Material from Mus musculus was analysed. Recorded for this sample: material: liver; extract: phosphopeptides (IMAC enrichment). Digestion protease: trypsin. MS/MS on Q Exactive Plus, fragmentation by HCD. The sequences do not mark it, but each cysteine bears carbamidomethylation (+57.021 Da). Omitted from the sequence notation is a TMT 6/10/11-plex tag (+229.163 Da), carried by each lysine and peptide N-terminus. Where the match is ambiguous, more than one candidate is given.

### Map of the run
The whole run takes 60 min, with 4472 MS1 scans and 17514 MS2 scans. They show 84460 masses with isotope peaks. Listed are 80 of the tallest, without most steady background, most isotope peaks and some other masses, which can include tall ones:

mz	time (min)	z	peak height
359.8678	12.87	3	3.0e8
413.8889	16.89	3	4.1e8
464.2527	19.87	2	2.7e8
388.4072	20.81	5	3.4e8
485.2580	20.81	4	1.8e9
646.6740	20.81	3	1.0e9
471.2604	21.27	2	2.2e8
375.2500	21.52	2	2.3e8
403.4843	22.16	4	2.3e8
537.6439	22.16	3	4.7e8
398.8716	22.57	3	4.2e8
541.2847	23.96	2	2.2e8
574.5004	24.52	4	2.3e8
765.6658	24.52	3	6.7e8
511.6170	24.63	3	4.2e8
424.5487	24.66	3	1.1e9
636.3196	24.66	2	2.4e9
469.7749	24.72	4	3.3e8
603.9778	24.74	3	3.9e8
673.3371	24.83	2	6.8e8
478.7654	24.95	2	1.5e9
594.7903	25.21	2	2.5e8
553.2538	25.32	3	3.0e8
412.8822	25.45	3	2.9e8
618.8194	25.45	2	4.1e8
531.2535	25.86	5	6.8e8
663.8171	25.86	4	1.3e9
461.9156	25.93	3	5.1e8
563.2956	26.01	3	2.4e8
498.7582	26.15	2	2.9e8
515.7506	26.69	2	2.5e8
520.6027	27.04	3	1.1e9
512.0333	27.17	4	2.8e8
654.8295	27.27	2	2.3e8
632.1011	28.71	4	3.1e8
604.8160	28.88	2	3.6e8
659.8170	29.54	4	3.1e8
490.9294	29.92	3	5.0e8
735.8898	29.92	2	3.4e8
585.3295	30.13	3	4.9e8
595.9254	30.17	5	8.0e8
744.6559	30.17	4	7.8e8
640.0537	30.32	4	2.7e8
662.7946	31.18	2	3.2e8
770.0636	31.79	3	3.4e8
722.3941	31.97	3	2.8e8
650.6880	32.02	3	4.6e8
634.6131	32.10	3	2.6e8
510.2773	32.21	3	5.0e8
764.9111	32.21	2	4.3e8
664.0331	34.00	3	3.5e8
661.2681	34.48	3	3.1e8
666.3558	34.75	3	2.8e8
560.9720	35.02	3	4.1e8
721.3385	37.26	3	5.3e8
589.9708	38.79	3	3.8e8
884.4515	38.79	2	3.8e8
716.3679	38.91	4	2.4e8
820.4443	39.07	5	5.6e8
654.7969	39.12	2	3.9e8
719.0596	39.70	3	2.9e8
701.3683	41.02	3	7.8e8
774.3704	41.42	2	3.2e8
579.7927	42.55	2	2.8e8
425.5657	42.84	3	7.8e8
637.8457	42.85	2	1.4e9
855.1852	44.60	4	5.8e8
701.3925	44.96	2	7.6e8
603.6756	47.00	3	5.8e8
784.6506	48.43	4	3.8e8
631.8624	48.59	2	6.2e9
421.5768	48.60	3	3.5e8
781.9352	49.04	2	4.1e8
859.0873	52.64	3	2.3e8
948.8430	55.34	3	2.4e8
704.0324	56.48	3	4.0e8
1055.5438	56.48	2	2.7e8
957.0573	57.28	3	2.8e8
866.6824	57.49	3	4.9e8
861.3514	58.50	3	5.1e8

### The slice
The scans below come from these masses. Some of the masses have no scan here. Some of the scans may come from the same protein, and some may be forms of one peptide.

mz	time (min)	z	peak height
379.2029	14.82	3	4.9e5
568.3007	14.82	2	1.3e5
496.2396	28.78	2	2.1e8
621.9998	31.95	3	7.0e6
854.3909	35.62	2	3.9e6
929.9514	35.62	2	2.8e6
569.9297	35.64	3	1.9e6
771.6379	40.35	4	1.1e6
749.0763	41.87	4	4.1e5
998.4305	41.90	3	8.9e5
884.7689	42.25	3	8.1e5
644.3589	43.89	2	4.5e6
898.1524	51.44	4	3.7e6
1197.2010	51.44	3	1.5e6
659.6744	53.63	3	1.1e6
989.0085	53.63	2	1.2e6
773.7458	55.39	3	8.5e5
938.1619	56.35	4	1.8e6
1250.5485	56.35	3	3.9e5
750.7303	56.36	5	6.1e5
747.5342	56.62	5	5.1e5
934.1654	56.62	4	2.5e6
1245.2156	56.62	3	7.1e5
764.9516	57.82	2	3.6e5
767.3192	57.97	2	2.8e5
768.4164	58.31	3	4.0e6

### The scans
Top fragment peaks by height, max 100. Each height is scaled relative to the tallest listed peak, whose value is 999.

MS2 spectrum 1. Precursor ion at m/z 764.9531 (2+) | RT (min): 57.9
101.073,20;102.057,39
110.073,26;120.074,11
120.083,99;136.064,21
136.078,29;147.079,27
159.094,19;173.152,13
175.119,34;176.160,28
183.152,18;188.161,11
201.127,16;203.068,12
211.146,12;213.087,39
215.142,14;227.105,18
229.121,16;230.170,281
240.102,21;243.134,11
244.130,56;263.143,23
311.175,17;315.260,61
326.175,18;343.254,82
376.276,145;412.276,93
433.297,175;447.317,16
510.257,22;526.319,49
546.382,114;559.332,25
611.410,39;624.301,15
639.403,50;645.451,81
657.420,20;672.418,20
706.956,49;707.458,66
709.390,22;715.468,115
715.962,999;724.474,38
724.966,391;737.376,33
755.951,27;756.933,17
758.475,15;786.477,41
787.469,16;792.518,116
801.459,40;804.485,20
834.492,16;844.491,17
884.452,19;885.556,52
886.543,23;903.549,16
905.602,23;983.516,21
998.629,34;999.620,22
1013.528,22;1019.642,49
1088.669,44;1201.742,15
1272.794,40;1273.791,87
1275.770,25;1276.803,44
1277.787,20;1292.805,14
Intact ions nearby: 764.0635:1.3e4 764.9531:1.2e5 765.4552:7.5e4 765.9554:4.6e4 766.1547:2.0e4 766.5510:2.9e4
Fragment assignments: 120.083: imm(F), 230.170: tag ion, 315.260: a1, 343.254: b1, 376.276: y1, 412.276: b2-H3PO4, 433.297: y2, 510.257: b2, 526.319: b3-H3PO4, 546.382: y3, 624.301: b3, 639.403: b4-H3PO4, 645.451: y4, 709.390: a4, 715.962: p-H3PO4++, 737.376: b4, 786.477: b5-H3PO4, 792.518: y5, 884.452: b5, 905.602: y6, 983.516: b6, 998.629: b7-H3PO4, 1019.642: y7, 1088.669: y8-H3PO4
Proposed sequence: LS[Phospho]NIFVIGK
Estimated confidence: secure
Protein: Small ribosomal subunit protein eS4 (Rps4x, P62702)

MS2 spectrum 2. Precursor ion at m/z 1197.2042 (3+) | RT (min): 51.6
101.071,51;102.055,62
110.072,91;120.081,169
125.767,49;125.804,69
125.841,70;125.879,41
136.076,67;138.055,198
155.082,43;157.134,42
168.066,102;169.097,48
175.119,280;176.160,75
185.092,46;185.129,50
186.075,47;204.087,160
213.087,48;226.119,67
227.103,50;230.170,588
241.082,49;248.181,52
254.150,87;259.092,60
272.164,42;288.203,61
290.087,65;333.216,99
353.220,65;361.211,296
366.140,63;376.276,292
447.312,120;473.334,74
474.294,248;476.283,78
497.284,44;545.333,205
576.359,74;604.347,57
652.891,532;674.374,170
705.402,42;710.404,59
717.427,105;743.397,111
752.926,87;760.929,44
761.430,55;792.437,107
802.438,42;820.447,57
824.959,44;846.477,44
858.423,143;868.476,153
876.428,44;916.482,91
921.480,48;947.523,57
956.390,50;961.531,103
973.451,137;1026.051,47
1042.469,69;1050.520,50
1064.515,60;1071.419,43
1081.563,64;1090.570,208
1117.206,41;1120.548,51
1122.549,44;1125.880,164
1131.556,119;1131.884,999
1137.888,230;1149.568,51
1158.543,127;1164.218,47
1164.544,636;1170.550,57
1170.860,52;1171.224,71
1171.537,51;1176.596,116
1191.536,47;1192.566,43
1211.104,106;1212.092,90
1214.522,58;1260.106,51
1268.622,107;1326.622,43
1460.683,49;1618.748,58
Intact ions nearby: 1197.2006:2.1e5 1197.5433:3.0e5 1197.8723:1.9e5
Fragment assignments: 101.071: imm(Q), 102.055: imm(E), 157.134: int. LA-CO, 175.119: y1, 185.129: int. LA, 230.170: tag ion, 241.082: int. EE-H2O, 259.092: int. EE, 288.203: y2, 333.216: a1, 361.211: b1, 474.294: b2, 476.283: y4, 545.333: b3, 604.347: y5, 652.891: y9++, 674.374: b4, 710.404: y10++, 717.427: y6, 743.397: b5-H3PO4, 760.929: y11++, 761.430: y11++ 13C, 824.959: y12++, 846.477: y7, 858.423: b6-H3PO4, 868.476: y13++, 947.523: y8, 956.390: b6, 961.531: y15++, 973.451: b7-H3PO4, 1026.051: y16++, 1071.419: b7, 1081.563: y17-H2O++, 1090.570: y17++, 1164.544: p-H3PO4+++, 1176.596: y19++, 1191.536: p-NH3+++, 1211.104: y20-H3PO4++, 1260.106: y20++, 1268.622: y21-H3PO4++
Proposed sequence: MLAES[Phospho]DDS[Phospho]GDEESVSQTDKTELQSTLR
Estimated confidence: probable
Protein: Oxysterol-binding protein 1 (Osbp, Q3B7Z2)

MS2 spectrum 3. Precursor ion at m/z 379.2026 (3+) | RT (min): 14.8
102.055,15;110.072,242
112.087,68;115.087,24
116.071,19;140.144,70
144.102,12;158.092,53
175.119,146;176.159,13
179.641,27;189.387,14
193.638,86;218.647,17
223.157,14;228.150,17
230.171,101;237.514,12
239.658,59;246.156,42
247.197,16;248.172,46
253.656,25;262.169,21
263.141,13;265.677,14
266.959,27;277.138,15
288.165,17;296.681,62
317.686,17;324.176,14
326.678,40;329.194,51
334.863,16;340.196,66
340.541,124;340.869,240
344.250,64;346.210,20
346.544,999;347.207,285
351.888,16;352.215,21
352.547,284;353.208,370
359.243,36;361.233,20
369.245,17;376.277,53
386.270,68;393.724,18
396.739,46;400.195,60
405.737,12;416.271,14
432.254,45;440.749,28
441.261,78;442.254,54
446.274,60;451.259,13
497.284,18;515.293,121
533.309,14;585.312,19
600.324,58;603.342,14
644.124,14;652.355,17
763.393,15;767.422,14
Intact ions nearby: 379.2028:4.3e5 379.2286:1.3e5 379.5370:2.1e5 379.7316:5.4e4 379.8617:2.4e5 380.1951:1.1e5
Fragment assignments: 110.072: imm(H), 112.087: imm(R-NH3), 158.092: y1-NH3, 175.119: y1, 193.638: b1++, 230.171: tag ion, 246.156: y2, 253.656: b2-NH3++, 262.169: b2++, 296.681: b3-H3PO4++, 326.678: y6-H3PO4++, 340.196: b4-H3PO4++, 346.544: p-H3PO4+++, 359.243: y3, 386.270: b1, 396.739: b5-H3PO4++, 432.254: b6-H3PO4++, 446.274: y4, 515.293: y5-H3PO4, 652.355: y6-H3PO4
Proposed sequence: RHS[Phospho]SLAR
Estimated confidence: secure
Protein: High affinity cAMP-specific and IBMX-insensitive 3',5'-cyclic phosphodiesterase 8A (Pde8a, O88502)

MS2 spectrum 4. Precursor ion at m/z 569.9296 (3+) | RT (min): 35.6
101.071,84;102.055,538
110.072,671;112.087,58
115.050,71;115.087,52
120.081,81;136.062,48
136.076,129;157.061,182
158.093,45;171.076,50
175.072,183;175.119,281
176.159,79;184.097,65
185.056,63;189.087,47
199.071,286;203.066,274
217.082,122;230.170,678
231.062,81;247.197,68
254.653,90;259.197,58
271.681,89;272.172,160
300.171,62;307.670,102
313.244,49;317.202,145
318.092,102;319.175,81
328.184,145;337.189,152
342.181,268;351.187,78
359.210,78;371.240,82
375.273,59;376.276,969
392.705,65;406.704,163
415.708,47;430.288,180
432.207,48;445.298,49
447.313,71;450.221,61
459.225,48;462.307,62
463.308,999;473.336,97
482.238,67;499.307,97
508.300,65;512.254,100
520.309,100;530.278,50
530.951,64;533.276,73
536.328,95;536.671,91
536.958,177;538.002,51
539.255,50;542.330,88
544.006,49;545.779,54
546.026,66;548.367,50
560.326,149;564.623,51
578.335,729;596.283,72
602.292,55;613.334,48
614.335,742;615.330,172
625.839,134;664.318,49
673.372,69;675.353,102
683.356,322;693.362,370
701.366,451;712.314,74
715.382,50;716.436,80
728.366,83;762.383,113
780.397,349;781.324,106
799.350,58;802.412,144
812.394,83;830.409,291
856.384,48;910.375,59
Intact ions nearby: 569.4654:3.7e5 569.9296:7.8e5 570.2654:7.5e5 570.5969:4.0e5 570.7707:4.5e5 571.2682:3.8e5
Fragment assignments: 102.055: imm(E), 230.170: tag ion, 317.202: b1, 318.092: int. SDD, 376.276: y1, 430.288: b2, 445.298: y2-H2O, 463.308: y2, 499.307: b3-H3PO4, 560.326: y3-H2O, 578.335: y3, 614.335: b4-H3PO4, 675.353: y4-H2O, 693.362: y4, 701.366: b5-H3PO4, 712.314: b4, 762.383: y5-H2O, 780.397: y5, 781.324: b5-H2O, 799.350: b5, 830.409: b6-H3PO4, 910.375: b6-H2O
Proposed sequence: SLS[Phospho]DSESDDSK
Estimated confidence: secure
Protein: Chromobox protein homolog 3 (Cbx3, P23198)

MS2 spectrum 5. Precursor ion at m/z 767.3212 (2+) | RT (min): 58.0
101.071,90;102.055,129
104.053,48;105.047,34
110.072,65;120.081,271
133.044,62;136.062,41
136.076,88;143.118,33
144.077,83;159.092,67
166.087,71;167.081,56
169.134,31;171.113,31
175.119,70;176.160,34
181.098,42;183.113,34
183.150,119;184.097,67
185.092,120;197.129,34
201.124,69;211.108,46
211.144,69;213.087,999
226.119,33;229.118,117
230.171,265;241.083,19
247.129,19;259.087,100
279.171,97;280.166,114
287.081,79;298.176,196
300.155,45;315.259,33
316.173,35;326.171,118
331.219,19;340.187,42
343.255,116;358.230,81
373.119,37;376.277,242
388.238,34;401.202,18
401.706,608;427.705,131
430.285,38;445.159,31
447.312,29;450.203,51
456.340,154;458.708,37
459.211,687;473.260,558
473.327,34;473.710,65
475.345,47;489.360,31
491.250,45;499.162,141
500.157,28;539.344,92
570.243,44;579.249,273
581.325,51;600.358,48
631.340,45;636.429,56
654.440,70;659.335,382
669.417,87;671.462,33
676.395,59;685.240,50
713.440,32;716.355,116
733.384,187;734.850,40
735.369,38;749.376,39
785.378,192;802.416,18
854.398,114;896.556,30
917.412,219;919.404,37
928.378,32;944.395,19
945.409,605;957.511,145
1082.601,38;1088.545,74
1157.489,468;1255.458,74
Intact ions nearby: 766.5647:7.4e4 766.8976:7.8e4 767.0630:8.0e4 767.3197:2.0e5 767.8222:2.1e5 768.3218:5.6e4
Fragment assignments: 101.071: imm(Q), 120.081: imm(F), 133.044: imm(C(cam)), 159.092: imm(W), 166.087: y1, 230.171: tag ion, 279.171: y2, 326.171: int. PDI, 358.230: b1, 373.119: int. CPD, 473.260: b2, 491.250: y4, 631.340: a3, 659.335: b3, 716.355: b4, 785.378: b5-H3PO4, 945.409: b6-H3PO4, 1157.489: b8-H3PO4, 1255.458: b8
Proposed sequence: QDWGS[Phospho]CPDIF
Estimated confidence: secure
Protein: Oxysterol-binding protein 1 (Osbp, Q3B7Z2)

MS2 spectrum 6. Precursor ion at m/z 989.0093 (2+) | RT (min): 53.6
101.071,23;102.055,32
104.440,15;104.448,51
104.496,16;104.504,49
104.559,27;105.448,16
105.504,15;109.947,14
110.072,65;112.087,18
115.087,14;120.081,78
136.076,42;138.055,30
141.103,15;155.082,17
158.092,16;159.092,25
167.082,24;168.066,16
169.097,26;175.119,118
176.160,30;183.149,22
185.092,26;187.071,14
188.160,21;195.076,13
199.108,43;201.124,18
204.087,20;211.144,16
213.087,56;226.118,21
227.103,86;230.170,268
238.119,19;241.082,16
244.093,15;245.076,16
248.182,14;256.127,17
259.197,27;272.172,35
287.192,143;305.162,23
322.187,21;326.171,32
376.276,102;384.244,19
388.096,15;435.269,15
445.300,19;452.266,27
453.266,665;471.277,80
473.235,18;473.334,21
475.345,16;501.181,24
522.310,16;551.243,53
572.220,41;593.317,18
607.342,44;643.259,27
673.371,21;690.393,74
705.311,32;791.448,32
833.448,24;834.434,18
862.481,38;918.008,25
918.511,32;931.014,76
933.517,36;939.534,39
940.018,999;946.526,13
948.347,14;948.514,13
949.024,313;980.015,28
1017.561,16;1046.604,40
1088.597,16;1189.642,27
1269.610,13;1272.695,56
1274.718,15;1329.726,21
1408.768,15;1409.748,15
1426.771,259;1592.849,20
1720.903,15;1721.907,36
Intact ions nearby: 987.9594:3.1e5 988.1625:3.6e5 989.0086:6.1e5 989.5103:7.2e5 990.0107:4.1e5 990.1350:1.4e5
Fragment assignments: 102.055: imm(E), 112.087: imm(R-NH3), 120.081: imm(F), 141.103: int. PA-CO, 155.082: int. PG, 158.092: y1-NH3, 169.097: int. PA, 175.119: y1, 199.108: int. TP, 201.124: int. SI, 227.103: int. PE, 230.170: tag ion, 238.119: int. PAS-H2O, 256.127: int. PAS, 259.197: a1, 287.192: b1, 305.162: y2-NH3, 322.187: y2, 384.244: b2, 435.269: y3, 453.266: b3-H3PO4, 522.310: y4, 551.243: b3, 607.342: b5-H3PO4, 673.371: y6-NH3, 690.393: y6, 705.311: b5, 791.448: y7, 833.448: b7-H3PO4, 862.481: y8, 933.517: y9, 940.018: p-H3PO4++, 946.526: b8-H3PO4, 980.015: p-H2O++, 1017.561: b9-H3PO4, 1046.604: y10, 1088.597: b10-H3PO4, 1189.642: b11-H3PO4, 1269.610: b11-H2O, 1272.695: y12, 1329.726: y13, 1408.768: y14-H2O, 1409.748: y14-NH3, 1426.771: y14, 1592.849: y16-H3PO4
Proposed sequence: GPS[Phospho]PGPELAATPASIFR
Estimated confidence: secure
Protein: GAS2-like protein 1 (Gas2l1, Q8JZP9)

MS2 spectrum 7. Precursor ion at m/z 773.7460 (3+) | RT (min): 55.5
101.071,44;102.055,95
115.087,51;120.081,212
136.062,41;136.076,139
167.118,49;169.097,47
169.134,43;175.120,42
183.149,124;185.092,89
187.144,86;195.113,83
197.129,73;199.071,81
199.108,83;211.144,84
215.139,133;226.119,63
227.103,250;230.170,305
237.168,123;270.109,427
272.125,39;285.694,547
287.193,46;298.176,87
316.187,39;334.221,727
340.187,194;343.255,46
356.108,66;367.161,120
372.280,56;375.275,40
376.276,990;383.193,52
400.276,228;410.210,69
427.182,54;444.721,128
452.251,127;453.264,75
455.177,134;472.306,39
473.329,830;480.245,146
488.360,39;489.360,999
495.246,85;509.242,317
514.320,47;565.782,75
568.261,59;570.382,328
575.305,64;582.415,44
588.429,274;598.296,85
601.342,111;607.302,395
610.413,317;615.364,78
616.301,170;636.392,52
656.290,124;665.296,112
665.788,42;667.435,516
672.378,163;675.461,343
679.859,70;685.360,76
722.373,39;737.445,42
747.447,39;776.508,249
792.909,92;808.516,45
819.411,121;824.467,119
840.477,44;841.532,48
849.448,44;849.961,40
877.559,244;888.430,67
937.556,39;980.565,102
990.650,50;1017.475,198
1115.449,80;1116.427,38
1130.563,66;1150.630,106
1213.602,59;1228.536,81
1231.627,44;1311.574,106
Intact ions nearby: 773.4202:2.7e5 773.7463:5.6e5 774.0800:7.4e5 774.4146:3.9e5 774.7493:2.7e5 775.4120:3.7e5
Fragment assignments: 102.055: imm(E), 230.170: tag ion, 298.176: int. TLT-H2O, 316.187: int. TLT, 343.255: b1, 376.276: y1, 489.360: y2, 588.429: y3, 601.342: b3, 672.378: b4, 675.461: y4, 776.508: y5, 819.411: b5, 877.559: y6, 888.430: b6-H3PO4, 1017.475: b7-H3PO4, 1115.449: b7, 1130.563: b8-H3PO4, 1228.536: b8, 1311.574: b9-H2O
Proposed sequence: LEEAM[Oxidation]S[Phospho]ELTLTTSVLK
Estimated confidence: secure
Protein: Tetratricopeptide repeat protein 7A (Ttc7a, Q8BGB2)

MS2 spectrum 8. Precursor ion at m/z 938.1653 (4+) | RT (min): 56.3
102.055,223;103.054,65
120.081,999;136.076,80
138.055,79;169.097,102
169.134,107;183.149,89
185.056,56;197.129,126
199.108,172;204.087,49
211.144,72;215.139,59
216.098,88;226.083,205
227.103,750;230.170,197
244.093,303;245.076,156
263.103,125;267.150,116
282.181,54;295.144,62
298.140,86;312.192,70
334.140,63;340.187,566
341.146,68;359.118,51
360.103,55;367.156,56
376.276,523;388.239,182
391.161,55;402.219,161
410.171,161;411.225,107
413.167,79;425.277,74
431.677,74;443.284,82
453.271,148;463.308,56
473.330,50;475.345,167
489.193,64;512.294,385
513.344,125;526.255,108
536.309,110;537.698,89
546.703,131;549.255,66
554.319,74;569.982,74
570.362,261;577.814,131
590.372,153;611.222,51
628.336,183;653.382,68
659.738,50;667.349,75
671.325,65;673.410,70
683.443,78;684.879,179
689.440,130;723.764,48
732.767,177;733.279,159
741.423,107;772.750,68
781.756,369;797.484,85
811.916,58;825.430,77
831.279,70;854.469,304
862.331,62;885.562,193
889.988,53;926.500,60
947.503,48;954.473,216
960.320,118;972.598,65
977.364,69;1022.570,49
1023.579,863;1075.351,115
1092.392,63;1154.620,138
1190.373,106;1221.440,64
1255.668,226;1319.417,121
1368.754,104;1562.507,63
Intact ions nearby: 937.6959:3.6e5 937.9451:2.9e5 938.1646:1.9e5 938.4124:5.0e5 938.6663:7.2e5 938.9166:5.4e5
Fragment assignments: 102.055: imm(E), 120.081: imm(F), 169.097: int. AP, 197.129: int. IT-H2O, 199.108: int. PE-CO, 215.139: int. IT, 216.098: int. EN-CO, 226.083: int. EN-H2O, 227.103: int. PE, 230.170: tag ion, 244.093: int. EN, 245.076: int. DE, 263.103: int. FD, 267.150: int. FF-CO, 295.144: int. FF, 298.140: int. APE, 334.140: int. FDA, 340.187: int. PEI, 341.146: int. PEN, 359.118: int. DEN, 360.103: int. DED, 376.276: y1, 391.161: int. NEF, 402.219: b2, 410.171: int. FFD, 411.225: int. APEI, 413.167: int. DAPE, 453.271: int. PEII, 512.294: y7++, 549.255: b3, 554.319: int. PEIIT, 569.982: y13+++, 570.362: y3, 577.814: y8++, 628.336: y9++, 683.443: y4, 684.879: y10++, 741.423: y11++, 797.484: y5, 831.279: b5, 854.469: y13++, 889.988: y14++, 947.503: y15++, 960.320: b6, 977.364: b7-H3PO4, 1023.579: y7, 1075.351: b7, 1092.392: b8-H3PO4, 1154.620: y8, 1190.373: b8, 1221.440: b9-H3PO4, 1255.668: y9, 1319.417: b9, 1368.754: y10, 1562.507: b11
Proposed sequence: GDM[Oxidation]S[Phospho]DEDDENEFFDAPEIITMPENLGHK
Estimated confidence: secure
Protein: Oxysterol-binding protein 1 (Osbp, Q3B7Z2)

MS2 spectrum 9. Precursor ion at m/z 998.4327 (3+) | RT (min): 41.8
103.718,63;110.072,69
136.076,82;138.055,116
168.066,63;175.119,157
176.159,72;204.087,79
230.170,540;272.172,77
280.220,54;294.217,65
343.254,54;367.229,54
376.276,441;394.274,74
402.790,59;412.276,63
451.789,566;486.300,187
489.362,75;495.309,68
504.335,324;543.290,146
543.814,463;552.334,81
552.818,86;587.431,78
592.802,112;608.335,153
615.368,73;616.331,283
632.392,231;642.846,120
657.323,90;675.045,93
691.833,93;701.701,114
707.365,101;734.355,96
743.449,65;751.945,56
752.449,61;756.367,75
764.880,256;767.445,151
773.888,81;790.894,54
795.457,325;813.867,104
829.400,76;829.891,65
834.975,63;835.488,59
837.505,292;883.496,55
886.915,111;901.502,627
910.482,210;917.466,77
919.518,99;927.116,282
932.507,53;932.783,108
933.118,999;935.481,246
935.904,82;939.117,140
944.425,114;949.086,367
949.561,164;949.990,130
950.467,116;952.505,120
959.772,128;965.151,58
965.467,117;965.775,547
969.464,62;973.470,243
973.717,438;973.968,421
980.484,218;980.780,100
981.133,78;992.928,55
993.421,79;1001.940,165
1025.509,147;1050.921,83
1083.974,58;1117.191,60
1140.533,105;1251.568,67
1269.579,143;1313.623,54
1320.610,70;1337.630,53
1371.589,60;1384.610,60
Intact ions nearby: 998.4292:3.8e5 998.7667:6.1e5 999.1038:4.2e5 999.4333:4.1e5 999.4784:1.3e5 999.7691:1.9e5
Fragment assignments: 136.076: imm(Y), 230.170: tag ion, 294.217: b1++, 376.276: y1, 394.274: b3++, 451.789: b4++, 486.300: b5-H3PO4++, 504.335: y2, 543.814: b6-H3PO4++, 587.431: b1, 592.802: b6++, 608.335: b7-H3PO4++, 615.368: y3-NH3, 632.392: y3, 657.323: b7++, 691.833: b8-H3PO4++, 795.457: y4, 813.867: b10-H3PO4++, 910.482: y5, 935.904: b12-H3PO4++, 965.775: p-H3PO4+++, 993.421: b13-H3PO4++, 1025.509: y6, 1050.921: b14-H3PO4++, 1140.533: y7, 1251.568: y8-H2O, 1269.579: y8, 1384.610: y9
Proposed sequence: KSLDS[Phospho]DES[Phospho]EDEDDDYQQK
Estimated confidence: secure
Protein: 28 kDa heat- and acid-stable phosphoprotein (Pdap1, Q3UHX2)

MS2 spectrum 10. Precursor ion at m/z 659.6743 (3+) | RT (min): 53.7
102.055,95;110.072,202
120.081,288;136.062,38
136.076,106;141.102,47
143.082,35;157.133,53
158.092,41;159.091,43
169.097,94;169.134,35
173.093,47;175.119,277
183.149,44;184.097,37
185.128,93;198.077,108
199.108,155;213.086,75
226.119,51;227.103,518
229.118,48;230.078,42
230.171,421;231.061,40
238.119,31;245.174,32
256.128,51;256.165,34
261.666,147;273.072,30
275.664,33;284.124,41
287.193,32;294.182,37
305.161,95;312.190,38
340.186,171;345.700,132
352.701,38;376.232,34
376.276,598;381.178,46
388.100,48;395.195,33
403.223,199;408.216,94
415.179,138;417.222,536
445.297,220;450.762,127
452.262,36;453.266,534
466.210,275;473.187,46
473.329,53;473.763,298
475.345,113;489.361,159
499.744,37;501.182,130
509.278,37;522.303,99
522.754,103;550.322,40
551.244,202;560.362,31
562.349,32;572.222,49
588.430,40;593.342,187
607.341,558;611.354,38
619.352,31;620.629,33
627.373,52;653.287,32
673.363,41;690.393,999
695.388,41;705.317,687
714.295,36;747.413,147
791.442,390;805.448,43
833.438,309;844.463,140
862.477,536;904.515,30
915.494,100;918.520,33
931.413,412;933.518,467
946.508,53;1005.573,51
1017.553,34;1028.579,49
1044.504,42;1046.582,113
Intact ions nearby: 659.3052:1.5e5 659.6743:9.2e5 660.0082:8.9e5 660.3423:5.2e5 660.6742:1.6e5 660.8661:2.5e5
Same neutral mass as scan 6, at another charge and at about the same time. Recurring here: scan 6's b3, b5, y1, y4, y6, y7, y8 and y9.
Fragment assignments: 102.055: imm(E), 120.081: imm(F), 141.102: int. PA-CO, 143.082: int. AA, 157.133: int. LA-CO, 158.092: y1-NH3, 169.097: int. PA, 173.093: int. AT, 175.119: y1, 185.128: int. LA, 199.108: int. TP, 227.103: int. PE, 230.171: tag ion, 238.119: int. PAS-H2O, 256.128: int. PAS, 256.165: int. LAA, 284.124: int. GPE, 287.193: b1, 305.161: y2-NH3, 340.186: int. PEL, 345.700: y6++, 381.178: int. PGPE, 453.266: b3-H3PO4, 522.303: y4, 550.322: b4-H3PO4, 551.244: b3, 593.342: y5, 607.341: b5-H3PO4, 673.363: y6-NH3, 690.393: y6, 705.317: b5, 791.442: y7, 833.438: b7-H3PO4, 844.463: y8-H2O, 862.477: y8, 931.413: b7, 933.518: y9, 1017.553: b9-H3PO4, 1028.579: y10-H2O, 1044.504: b8
Proposed sequence: GPS[Phospho]PGPELAATPASIFR
Estimated confidence: secure
Protein: GAS2-like protein 1 (Gas2l1, Q8JZP9)

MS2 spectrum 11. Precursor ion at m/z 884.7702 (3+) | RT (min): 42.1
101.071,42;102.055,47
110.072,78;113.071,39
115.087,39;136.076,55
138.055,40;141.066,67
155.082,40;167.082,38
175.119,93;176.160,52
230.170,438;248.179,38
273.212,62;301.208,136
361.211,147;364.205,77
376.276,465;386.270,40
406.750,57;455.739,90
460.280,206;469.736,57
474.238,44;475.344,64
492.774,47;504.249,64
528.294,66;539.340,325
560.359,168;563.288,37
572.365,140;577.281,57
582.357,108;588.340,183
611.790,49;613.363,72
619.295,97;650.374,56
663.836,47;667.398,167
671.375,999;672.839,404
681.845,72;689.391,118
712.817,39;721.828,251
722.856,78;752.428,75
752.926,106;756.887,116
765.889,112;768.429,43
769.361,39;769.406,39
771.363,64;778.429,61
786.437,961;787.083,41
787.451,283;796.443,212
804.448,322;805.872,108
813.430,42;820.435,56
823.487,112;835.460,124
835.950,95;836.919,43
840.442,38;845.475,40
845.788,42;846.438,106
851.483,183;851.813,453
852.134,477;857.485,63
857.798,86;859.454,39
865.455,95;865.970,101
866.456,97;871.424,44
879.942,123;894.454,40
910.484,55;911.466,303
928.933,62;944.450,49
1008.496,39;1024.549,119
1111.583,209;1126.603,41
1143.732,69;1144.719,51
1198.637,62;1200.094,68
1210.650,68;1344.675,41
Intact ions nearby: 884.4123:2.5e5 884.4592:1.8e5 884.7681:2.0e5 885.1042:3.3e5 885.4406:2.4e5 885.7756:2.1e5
Fragment assignments: 101.071: imm(Q), 102.055: imm(E), 136.076: imm(Y), 230.170: tag ion, 364.205: b5-H3PO4++, 376.276: y1, 386.270: b1, 469.736: b6++, 492.774: b8-H3PO4++, 504.249: b7-H2O++, 528.294: b9-H3PO4++, 539.340: y2, 577.281: b9++, 611.790: b10-H2O++, 613.363: b4-H3PO4, 650.374: y3-NH3, 667.398: y3, 672.839: b12-H3PO4++, 712.817: b12-H2O++, 721.828: b12++, 765.889: b14-H3PO4++, 771.363: b13++, 778.429: y4-H2O, 796.443: y4, 805.872: b14-H2O++, 871.424: b15++, 879.942: b16-H3PO4++, 911.466: y5, 928.933: b16++, 1008.496: b18-H3PO4++, 1024.549: y6, 1111.583: y7, 1210.650: y8, 1344.675: b12-H3PO4
Proposed sequence: RTGS[Phospho]NISGASSDVSLDEQYK
Estimated confidence: favoured
Not ruled out: RT[Phospho]GSNISGASSDVSLDEQYK, outside chance
Too few site-determining ions to place the modification firmly.
Protein: Oxysterol-binding protein 1 (Osbp, Q3B7Z2)

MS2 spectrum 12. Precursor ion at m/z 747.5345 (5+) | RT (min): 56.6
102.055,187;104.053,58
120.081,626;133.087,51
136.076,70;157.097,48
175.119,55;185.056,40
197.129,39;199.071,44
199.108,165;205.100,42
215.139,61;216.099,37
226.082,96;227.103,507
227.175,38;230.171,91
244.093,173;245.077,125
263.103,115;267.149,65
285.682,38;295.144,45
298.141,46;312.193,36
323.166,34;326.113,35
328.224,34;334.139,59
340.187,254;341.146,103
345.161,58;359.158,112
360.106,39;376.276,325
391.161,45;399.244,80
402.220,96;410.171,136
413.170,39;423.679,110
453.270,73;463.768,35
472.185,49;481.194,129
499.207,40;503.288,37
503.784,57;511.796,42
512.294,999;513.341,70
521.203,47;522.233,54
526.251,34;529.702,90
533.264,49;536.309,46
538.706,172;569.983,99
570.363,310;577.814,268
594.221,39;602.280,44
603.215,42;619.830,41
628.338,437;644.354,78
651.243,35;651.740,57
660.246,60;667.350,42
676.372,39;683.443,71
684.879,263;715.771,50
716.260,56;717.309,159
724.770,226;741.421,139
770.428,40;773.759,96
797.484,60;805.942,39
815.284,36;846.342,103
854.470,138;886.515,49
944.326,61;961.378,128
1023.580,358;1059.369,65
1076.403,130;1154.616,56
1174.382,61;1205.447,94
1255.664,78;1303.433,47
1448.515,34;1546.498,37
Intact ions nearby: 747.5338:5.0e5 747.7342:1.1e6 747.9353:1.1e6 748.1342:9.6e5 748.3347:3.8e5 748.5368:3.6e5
Compared with scan 8, this peptide measures about 16.00 Da lighter. Recurring here: that scan's y8, y8++, y9, y9++, y10++, y11++, y13++ and y13+++. Shifted by that mass: scan 8's b3 to 533.264, b5 to 815.284, b6 to 944.326, b8 to 1174.382, b9 to 1303.433.
Fragment assignments: 102.055: imm(E), 104.053: imm(M), 120.081: imm(F), 197.129: int. IT-H2O, 199.108: int. PE-CO, 215.139: int. IT, 216.099: int. EN-CO, 226.082: int. EN-H2O, 227.103: int. PE, 227.175: int. II, 230.171: tag ion, 244.093: int. EN, 245.077: int. DE, 263.103: int. FD, 267.149: int. FF-CO, 285.682: y3++, 295.144: int. FF, 298.141: int. APE, 328.224: int. IIT, 334.139: int. FDA, 340.187: int. PEI, 341.146: int. PEN, 360.106: int. DED, 376.276: y1, 391.161: int. NEF, 399.244: y5++, 402.220: b2, 410.171: int. FFD, 413.170: int. DAPE, 453.270: int. PEII, 463.768: y6++, 472.185: int. MPEN, 503.288: y7-H2O++, 503.784: y7-NH3++, 512.294: y7++, 533.264: b3, 569.983: y13+++, 570.363: y3, 577.814: y8++, 602.280: b4-H3PO4, 619.830: y9-NH3++, 628.338: y9++, 676.372: y10-NH3++, 683.443: y4, 684.879: y10++, 717.309: b5-H3PO4, 741.421: y11++, 797.484: y5, 805.942: y12++, 815.284: b5, 854.470: y13++, 944.326: b6, 961.378: b7-H3PO4, 1023.580: y7, 1076.403: b8-H3PO4, 1154.616: y8, 1174.382: b8, 1205.447: b9-H3PO4, 1255.664: y9, 1303.433: b9, 1546.498: b11
Proposed sequence: GDMS[Phospho]DEDDENEFFDAPEIITMPENLGHK
Estimated confidence: secure
Protein: Oxysterol-binding protein 1 (Osbp, Q3B7Z2)

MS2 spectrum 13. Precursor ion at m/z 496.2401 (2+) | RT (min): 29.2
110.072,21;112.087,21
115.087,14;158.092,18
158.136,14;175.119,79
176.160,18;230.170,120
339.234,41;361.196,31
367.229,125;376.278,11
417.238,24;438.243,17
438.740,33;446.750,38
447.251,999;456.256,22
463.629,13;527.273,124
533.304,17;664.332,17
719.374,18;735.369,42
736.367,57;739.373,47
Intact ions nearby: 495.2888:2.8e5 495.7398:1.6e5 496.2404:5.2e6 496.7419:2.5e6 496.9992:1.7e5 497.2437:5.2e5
Fragment assignments: -
Proposed sequence: unidentified

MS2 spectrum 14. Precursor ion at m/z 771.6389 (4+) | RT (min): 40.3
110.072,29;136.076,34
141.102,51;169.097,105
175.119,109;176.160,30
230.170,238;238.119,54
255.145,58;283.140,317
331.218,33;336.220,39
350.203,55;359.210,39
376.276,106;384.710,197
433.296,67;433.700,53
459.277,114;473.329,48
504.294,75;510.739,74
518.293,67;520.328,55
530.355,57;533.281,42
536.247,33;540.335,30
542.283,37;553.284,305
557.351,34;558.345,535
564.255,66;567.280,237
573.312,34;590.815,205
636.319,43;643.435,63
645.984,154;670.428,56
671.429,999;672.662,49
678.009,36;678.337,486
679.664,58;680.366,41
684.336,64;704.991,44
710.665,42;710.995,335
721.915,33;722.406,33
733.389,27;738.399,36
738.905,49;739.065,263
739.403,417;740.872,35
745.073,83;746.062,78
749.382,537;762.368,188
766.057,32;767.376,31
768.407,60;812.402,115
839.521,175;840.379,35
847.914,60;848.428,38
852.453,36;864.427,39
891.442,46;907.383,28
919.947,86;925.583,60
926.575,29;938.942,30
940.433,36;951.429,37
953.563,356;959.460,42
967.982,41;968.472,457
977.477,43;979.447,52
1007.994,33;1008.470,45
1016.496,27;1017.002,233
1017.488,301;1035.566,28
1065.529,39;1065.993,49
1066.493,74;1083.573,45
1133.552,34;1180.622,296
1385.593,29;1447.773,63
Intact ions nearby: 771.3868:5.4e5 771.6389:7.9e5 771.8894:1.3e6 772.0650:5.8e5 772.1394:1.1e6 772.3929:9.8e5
Fragment assignments: 141.102: int. PA-CO, 169.097: int. PA, 230.170: tag ion, 283.140: int. PAN, 376.276: y1, 433.296: y2, 459.277: b3, 520.328: y3, 540.335: b4-H2O, 558.345: b4, 643.435: a5, 671.429: b5, 680.366: y4, 710.995: y16+++, 740.872: y9-NH3++, 749.382: y9++, 767.376: p-NH3++++, 812.402: y11-H3PO4++, 839.521: b7, 847.914: y12-H3PO4++, 891.442: y13-H3PO4++, 919.947: y14-H3PO4++, 940.433: y13++, 951.429: y6-NH3, 953.563: b8, 968.472: y15-H3PO4++, 1017.002: y16-H3PO4++, 1065.993: y16++, 1066.493: y16++ 13C
Proposed sequence: GATVLPANPPGSAGS[Phospho]GKDQCCSGK
Estimated confidence: probable
Not ruled out: GATVLPANPPGS[Phospho]AGSGKDQCCSGK, outside chance
Too few site-determining ions to place the modification firmly.
Protein: Oxysterol-binding protein 1 (Osbp, Q3B7Z2)

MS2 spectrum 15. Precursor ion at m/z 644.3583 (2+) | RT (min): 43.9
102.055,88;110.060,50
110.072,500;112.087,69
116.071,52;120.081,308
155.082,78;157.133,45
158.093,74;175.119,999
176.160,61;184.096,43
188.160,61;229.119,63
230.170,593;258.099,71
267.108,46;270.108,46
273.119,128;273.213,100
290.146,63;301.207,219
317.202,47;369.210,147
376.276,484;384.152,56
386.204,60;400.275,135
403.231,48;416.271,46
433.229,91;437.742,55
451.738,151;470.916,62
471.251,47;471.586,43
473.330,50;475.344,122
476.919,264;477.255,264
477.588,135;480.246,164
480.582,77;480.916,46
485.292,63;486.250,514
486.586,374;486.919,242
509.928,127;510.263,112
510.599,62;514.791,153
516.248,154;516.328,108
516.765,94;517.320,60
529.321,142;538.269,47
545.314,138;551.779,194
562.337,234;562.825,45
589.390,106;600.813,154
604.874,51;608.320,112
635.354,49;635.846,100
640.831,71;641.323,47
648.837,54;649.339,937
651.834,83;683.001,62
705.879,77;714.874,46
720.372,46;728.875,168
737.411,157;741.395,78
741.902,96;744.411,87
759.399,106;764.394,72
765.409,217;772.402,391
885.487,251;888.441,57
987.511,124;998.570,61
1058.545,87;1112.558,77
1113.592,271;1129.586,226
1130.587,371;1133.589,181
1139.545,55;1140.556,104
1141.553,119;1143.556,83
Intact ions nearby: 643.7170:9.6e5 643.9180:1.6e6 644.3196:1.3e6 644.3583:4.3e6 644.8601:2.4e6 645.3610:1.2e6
Fragment assignments: 102.055: imm(E), 112.087: imm(R-NH3), 158.093: y1-NH3, 175.119: y1, 230.170: tag ion, 273.119: y2-NH3, 273.213: a1, 290.146: y2, 301.207: b1, 386.204: y3-NH3, 400.275: b2, 403.231: y3, 529.321: b3, 635.354: p-H2O++, 635.846: p-NH3++, 741.395: y6-H2O, 744.411: a5, 759.399: y6, 772.402: b5, 885.487: b6, 888.441: y7, 987.511: y8, 998.570: b7, 1113.592: b8
Proposed sequence: AVENELLDR
Estimated confidence: secure
Protein: Glutathione synthetase (Gss, P51855)

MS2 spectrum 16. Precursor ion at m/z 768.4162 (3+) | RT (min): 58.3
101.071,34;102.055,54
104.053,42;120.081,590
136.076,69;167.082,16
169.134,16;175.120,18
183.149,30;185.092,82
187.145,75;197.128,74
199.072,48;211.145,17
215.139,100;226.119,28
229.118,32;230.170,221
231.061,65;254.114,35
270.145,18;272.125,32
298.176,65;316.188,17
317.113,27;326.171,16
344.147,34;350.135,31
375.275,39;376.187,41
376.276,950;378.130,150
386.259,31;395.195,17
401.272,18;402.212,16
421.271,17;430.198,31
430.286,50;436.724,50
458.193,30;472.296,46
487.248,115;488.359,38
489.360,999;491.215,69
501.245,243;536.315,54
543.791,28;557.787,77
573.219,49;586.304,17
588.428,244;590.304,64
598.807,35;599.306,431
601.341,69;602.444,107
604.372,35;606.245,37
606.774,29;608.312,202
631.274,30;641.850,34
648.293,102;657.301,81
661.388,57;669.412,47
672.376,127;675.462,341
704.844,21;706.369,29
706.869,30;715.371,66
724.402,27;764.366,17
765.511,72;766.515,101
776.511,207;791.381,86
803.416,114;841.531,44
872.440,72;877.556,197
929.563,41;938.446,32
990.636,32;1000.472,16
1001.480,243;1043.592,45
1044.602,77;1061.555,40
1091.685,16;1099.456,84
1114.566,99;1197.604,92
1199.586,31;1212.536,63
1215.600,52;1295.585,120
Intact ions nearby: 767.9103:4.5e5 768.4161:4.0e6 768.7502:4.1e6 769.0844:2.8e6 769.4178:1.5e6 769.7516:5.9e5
Relative to scan 7, the neutral mass is about 15.99 Da lighter. Recurring here: scan 7's b3, b4, y1, y2, y3, y4, y5 and y6. Moved by the same mass: that scan's b5 to 803.416, b7 to 1099.456, b8 to 1212.536.
Fragment assignments: 102.055: imm(E), 104.053: imm(M), 187.145: int. LT-CO, 197.128: int. LT-H2O, 215.139: int. LT, 230.170: tag ion, 298.176: int. TLT-H2O, 316.188: int. TLT, 376.276: y1, 472.296: b2, 489.360: y2, 588.428: y3, 601.341: b3, 672.376: b4, 675.462: y4, 776.511: y5, 803.416: b5, 872.440: b6-H3PO4, 877.556: y6, 990.636: y7, 1001.480: b7-H3PO4, 1091.685: y8, 1099.456: b7, 1114.566: b8-H3PO4, 1212.536: b8, 1215.600: b9-H3PO4, 1295.585: b9-H2O
Proposed sequence: LEEAMS[Phospho]ELTLTTSVLK
Estimated confidence: secure
Protein: Tetratricopeptide repeat protein 7A (Ttc7a, Q8BGB2)

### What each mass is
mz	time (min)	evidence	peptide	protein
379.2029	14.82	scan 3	RHS[Phospho]SLAR	Pde8a
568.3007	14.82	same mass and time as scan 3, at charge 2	RHS[Phospho]SLAR	Pde8a
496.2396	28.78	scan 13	unknown	-
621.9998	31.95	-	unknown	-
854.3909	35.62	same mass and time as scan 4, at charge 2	SLS[Phospho]DSESDDSK	Cbx3
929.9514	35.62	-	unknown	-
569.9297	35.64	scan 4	SLS[Phospho]DSESDDSK	Cbx3
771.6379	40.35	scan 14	GATVLPANPPGSAGS[Phospho]GKDQCCSGK (site uncertain)	Osbp
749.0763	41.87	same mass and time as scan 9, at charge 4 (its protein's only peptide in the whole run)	KSLDS[Phospho]DES[Phospho]EDEDDDYQQK	Pdap1 (rests on one peptide)
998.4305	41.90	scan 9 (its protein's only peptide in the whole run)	KSLDS[Phospho]DES[Phospho]EDEDDDYQQK	Pdap1 (rests on one peptide)
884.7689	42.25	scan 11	RTGS[Phospho]NISGASSDVSLDEQYK (site uncertain)	Osbp
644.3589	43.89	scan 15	AVENELLDR	Gss
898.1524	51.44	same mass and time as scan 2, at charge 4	MLAES[Phospho]DDS[Phospho]GDEESVSQTDKTELQSTLR	Osbp
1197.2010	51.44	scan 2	MLAES[Phospho]DDS[Phospho]GDEESVSQTDKTELQSTLR	Osbp
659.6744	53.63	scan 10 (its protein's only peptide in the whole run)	GPS[Phospho]PGPELAATPASIFR	Gas2l1 (rests on one peptide)
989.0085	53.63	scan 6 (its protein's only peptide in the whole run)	GPS[Phospho]PGPELAATPASIFR	Gas2l1 (rests on one peptide)
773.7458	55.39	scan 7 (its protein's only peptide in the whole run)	LEEAM[Oxidation]S[Phospho]ELTLTTSVLK	Ttc7a (rests on one peptide)
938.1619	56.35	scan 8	GDM[Oxidation]S[Phospho]DEDDENEFFDAPEIITMPENLGHK	Osbp
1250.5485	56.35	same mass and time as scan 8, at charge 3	GDM[Oxidation]S[Phospho]DEDDENEFFDAPEIITMPENLGHK	Osbp
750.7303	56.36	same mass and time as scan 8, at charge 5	GDM[Oxidation]S[Phospho]DEDDENEFFDAPEIITMPENLGHK	Osbp
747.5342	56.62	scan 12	GDMS[Phospho]DEDDENEFFDAPEIITMPENLGHK	Osbp
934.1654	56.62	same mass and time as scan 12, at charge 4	GDMS[Phospho]DEDDENEFFDAPEIITMPENLGHK	Osbp
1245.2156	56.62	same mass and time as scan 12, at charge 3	GDMS[Phospho]DEDDENEFFDAPEIITMPENLGHK	Osbp
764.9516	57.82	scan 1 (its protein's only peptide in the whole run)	LS[Phospho]NIFVIGK	Rps4x (rests on one peptide)
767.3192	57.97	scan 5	QDWGS[Phospho]CPDIF	Osbp
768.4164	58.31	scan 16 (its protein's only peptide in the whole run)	LEEAMS[Phospho]ELTLTTSVLK	Ttc7a (rests on one peptide)

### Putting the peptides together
- Scans 2, 5, 8, 11, 12 and 14: 5 peptides of Oxysterol-binding protein 1 (Osbp, Q3B7Z2). These scans cover residues 184-210, 322-393 and 796-805 of its 805 residues.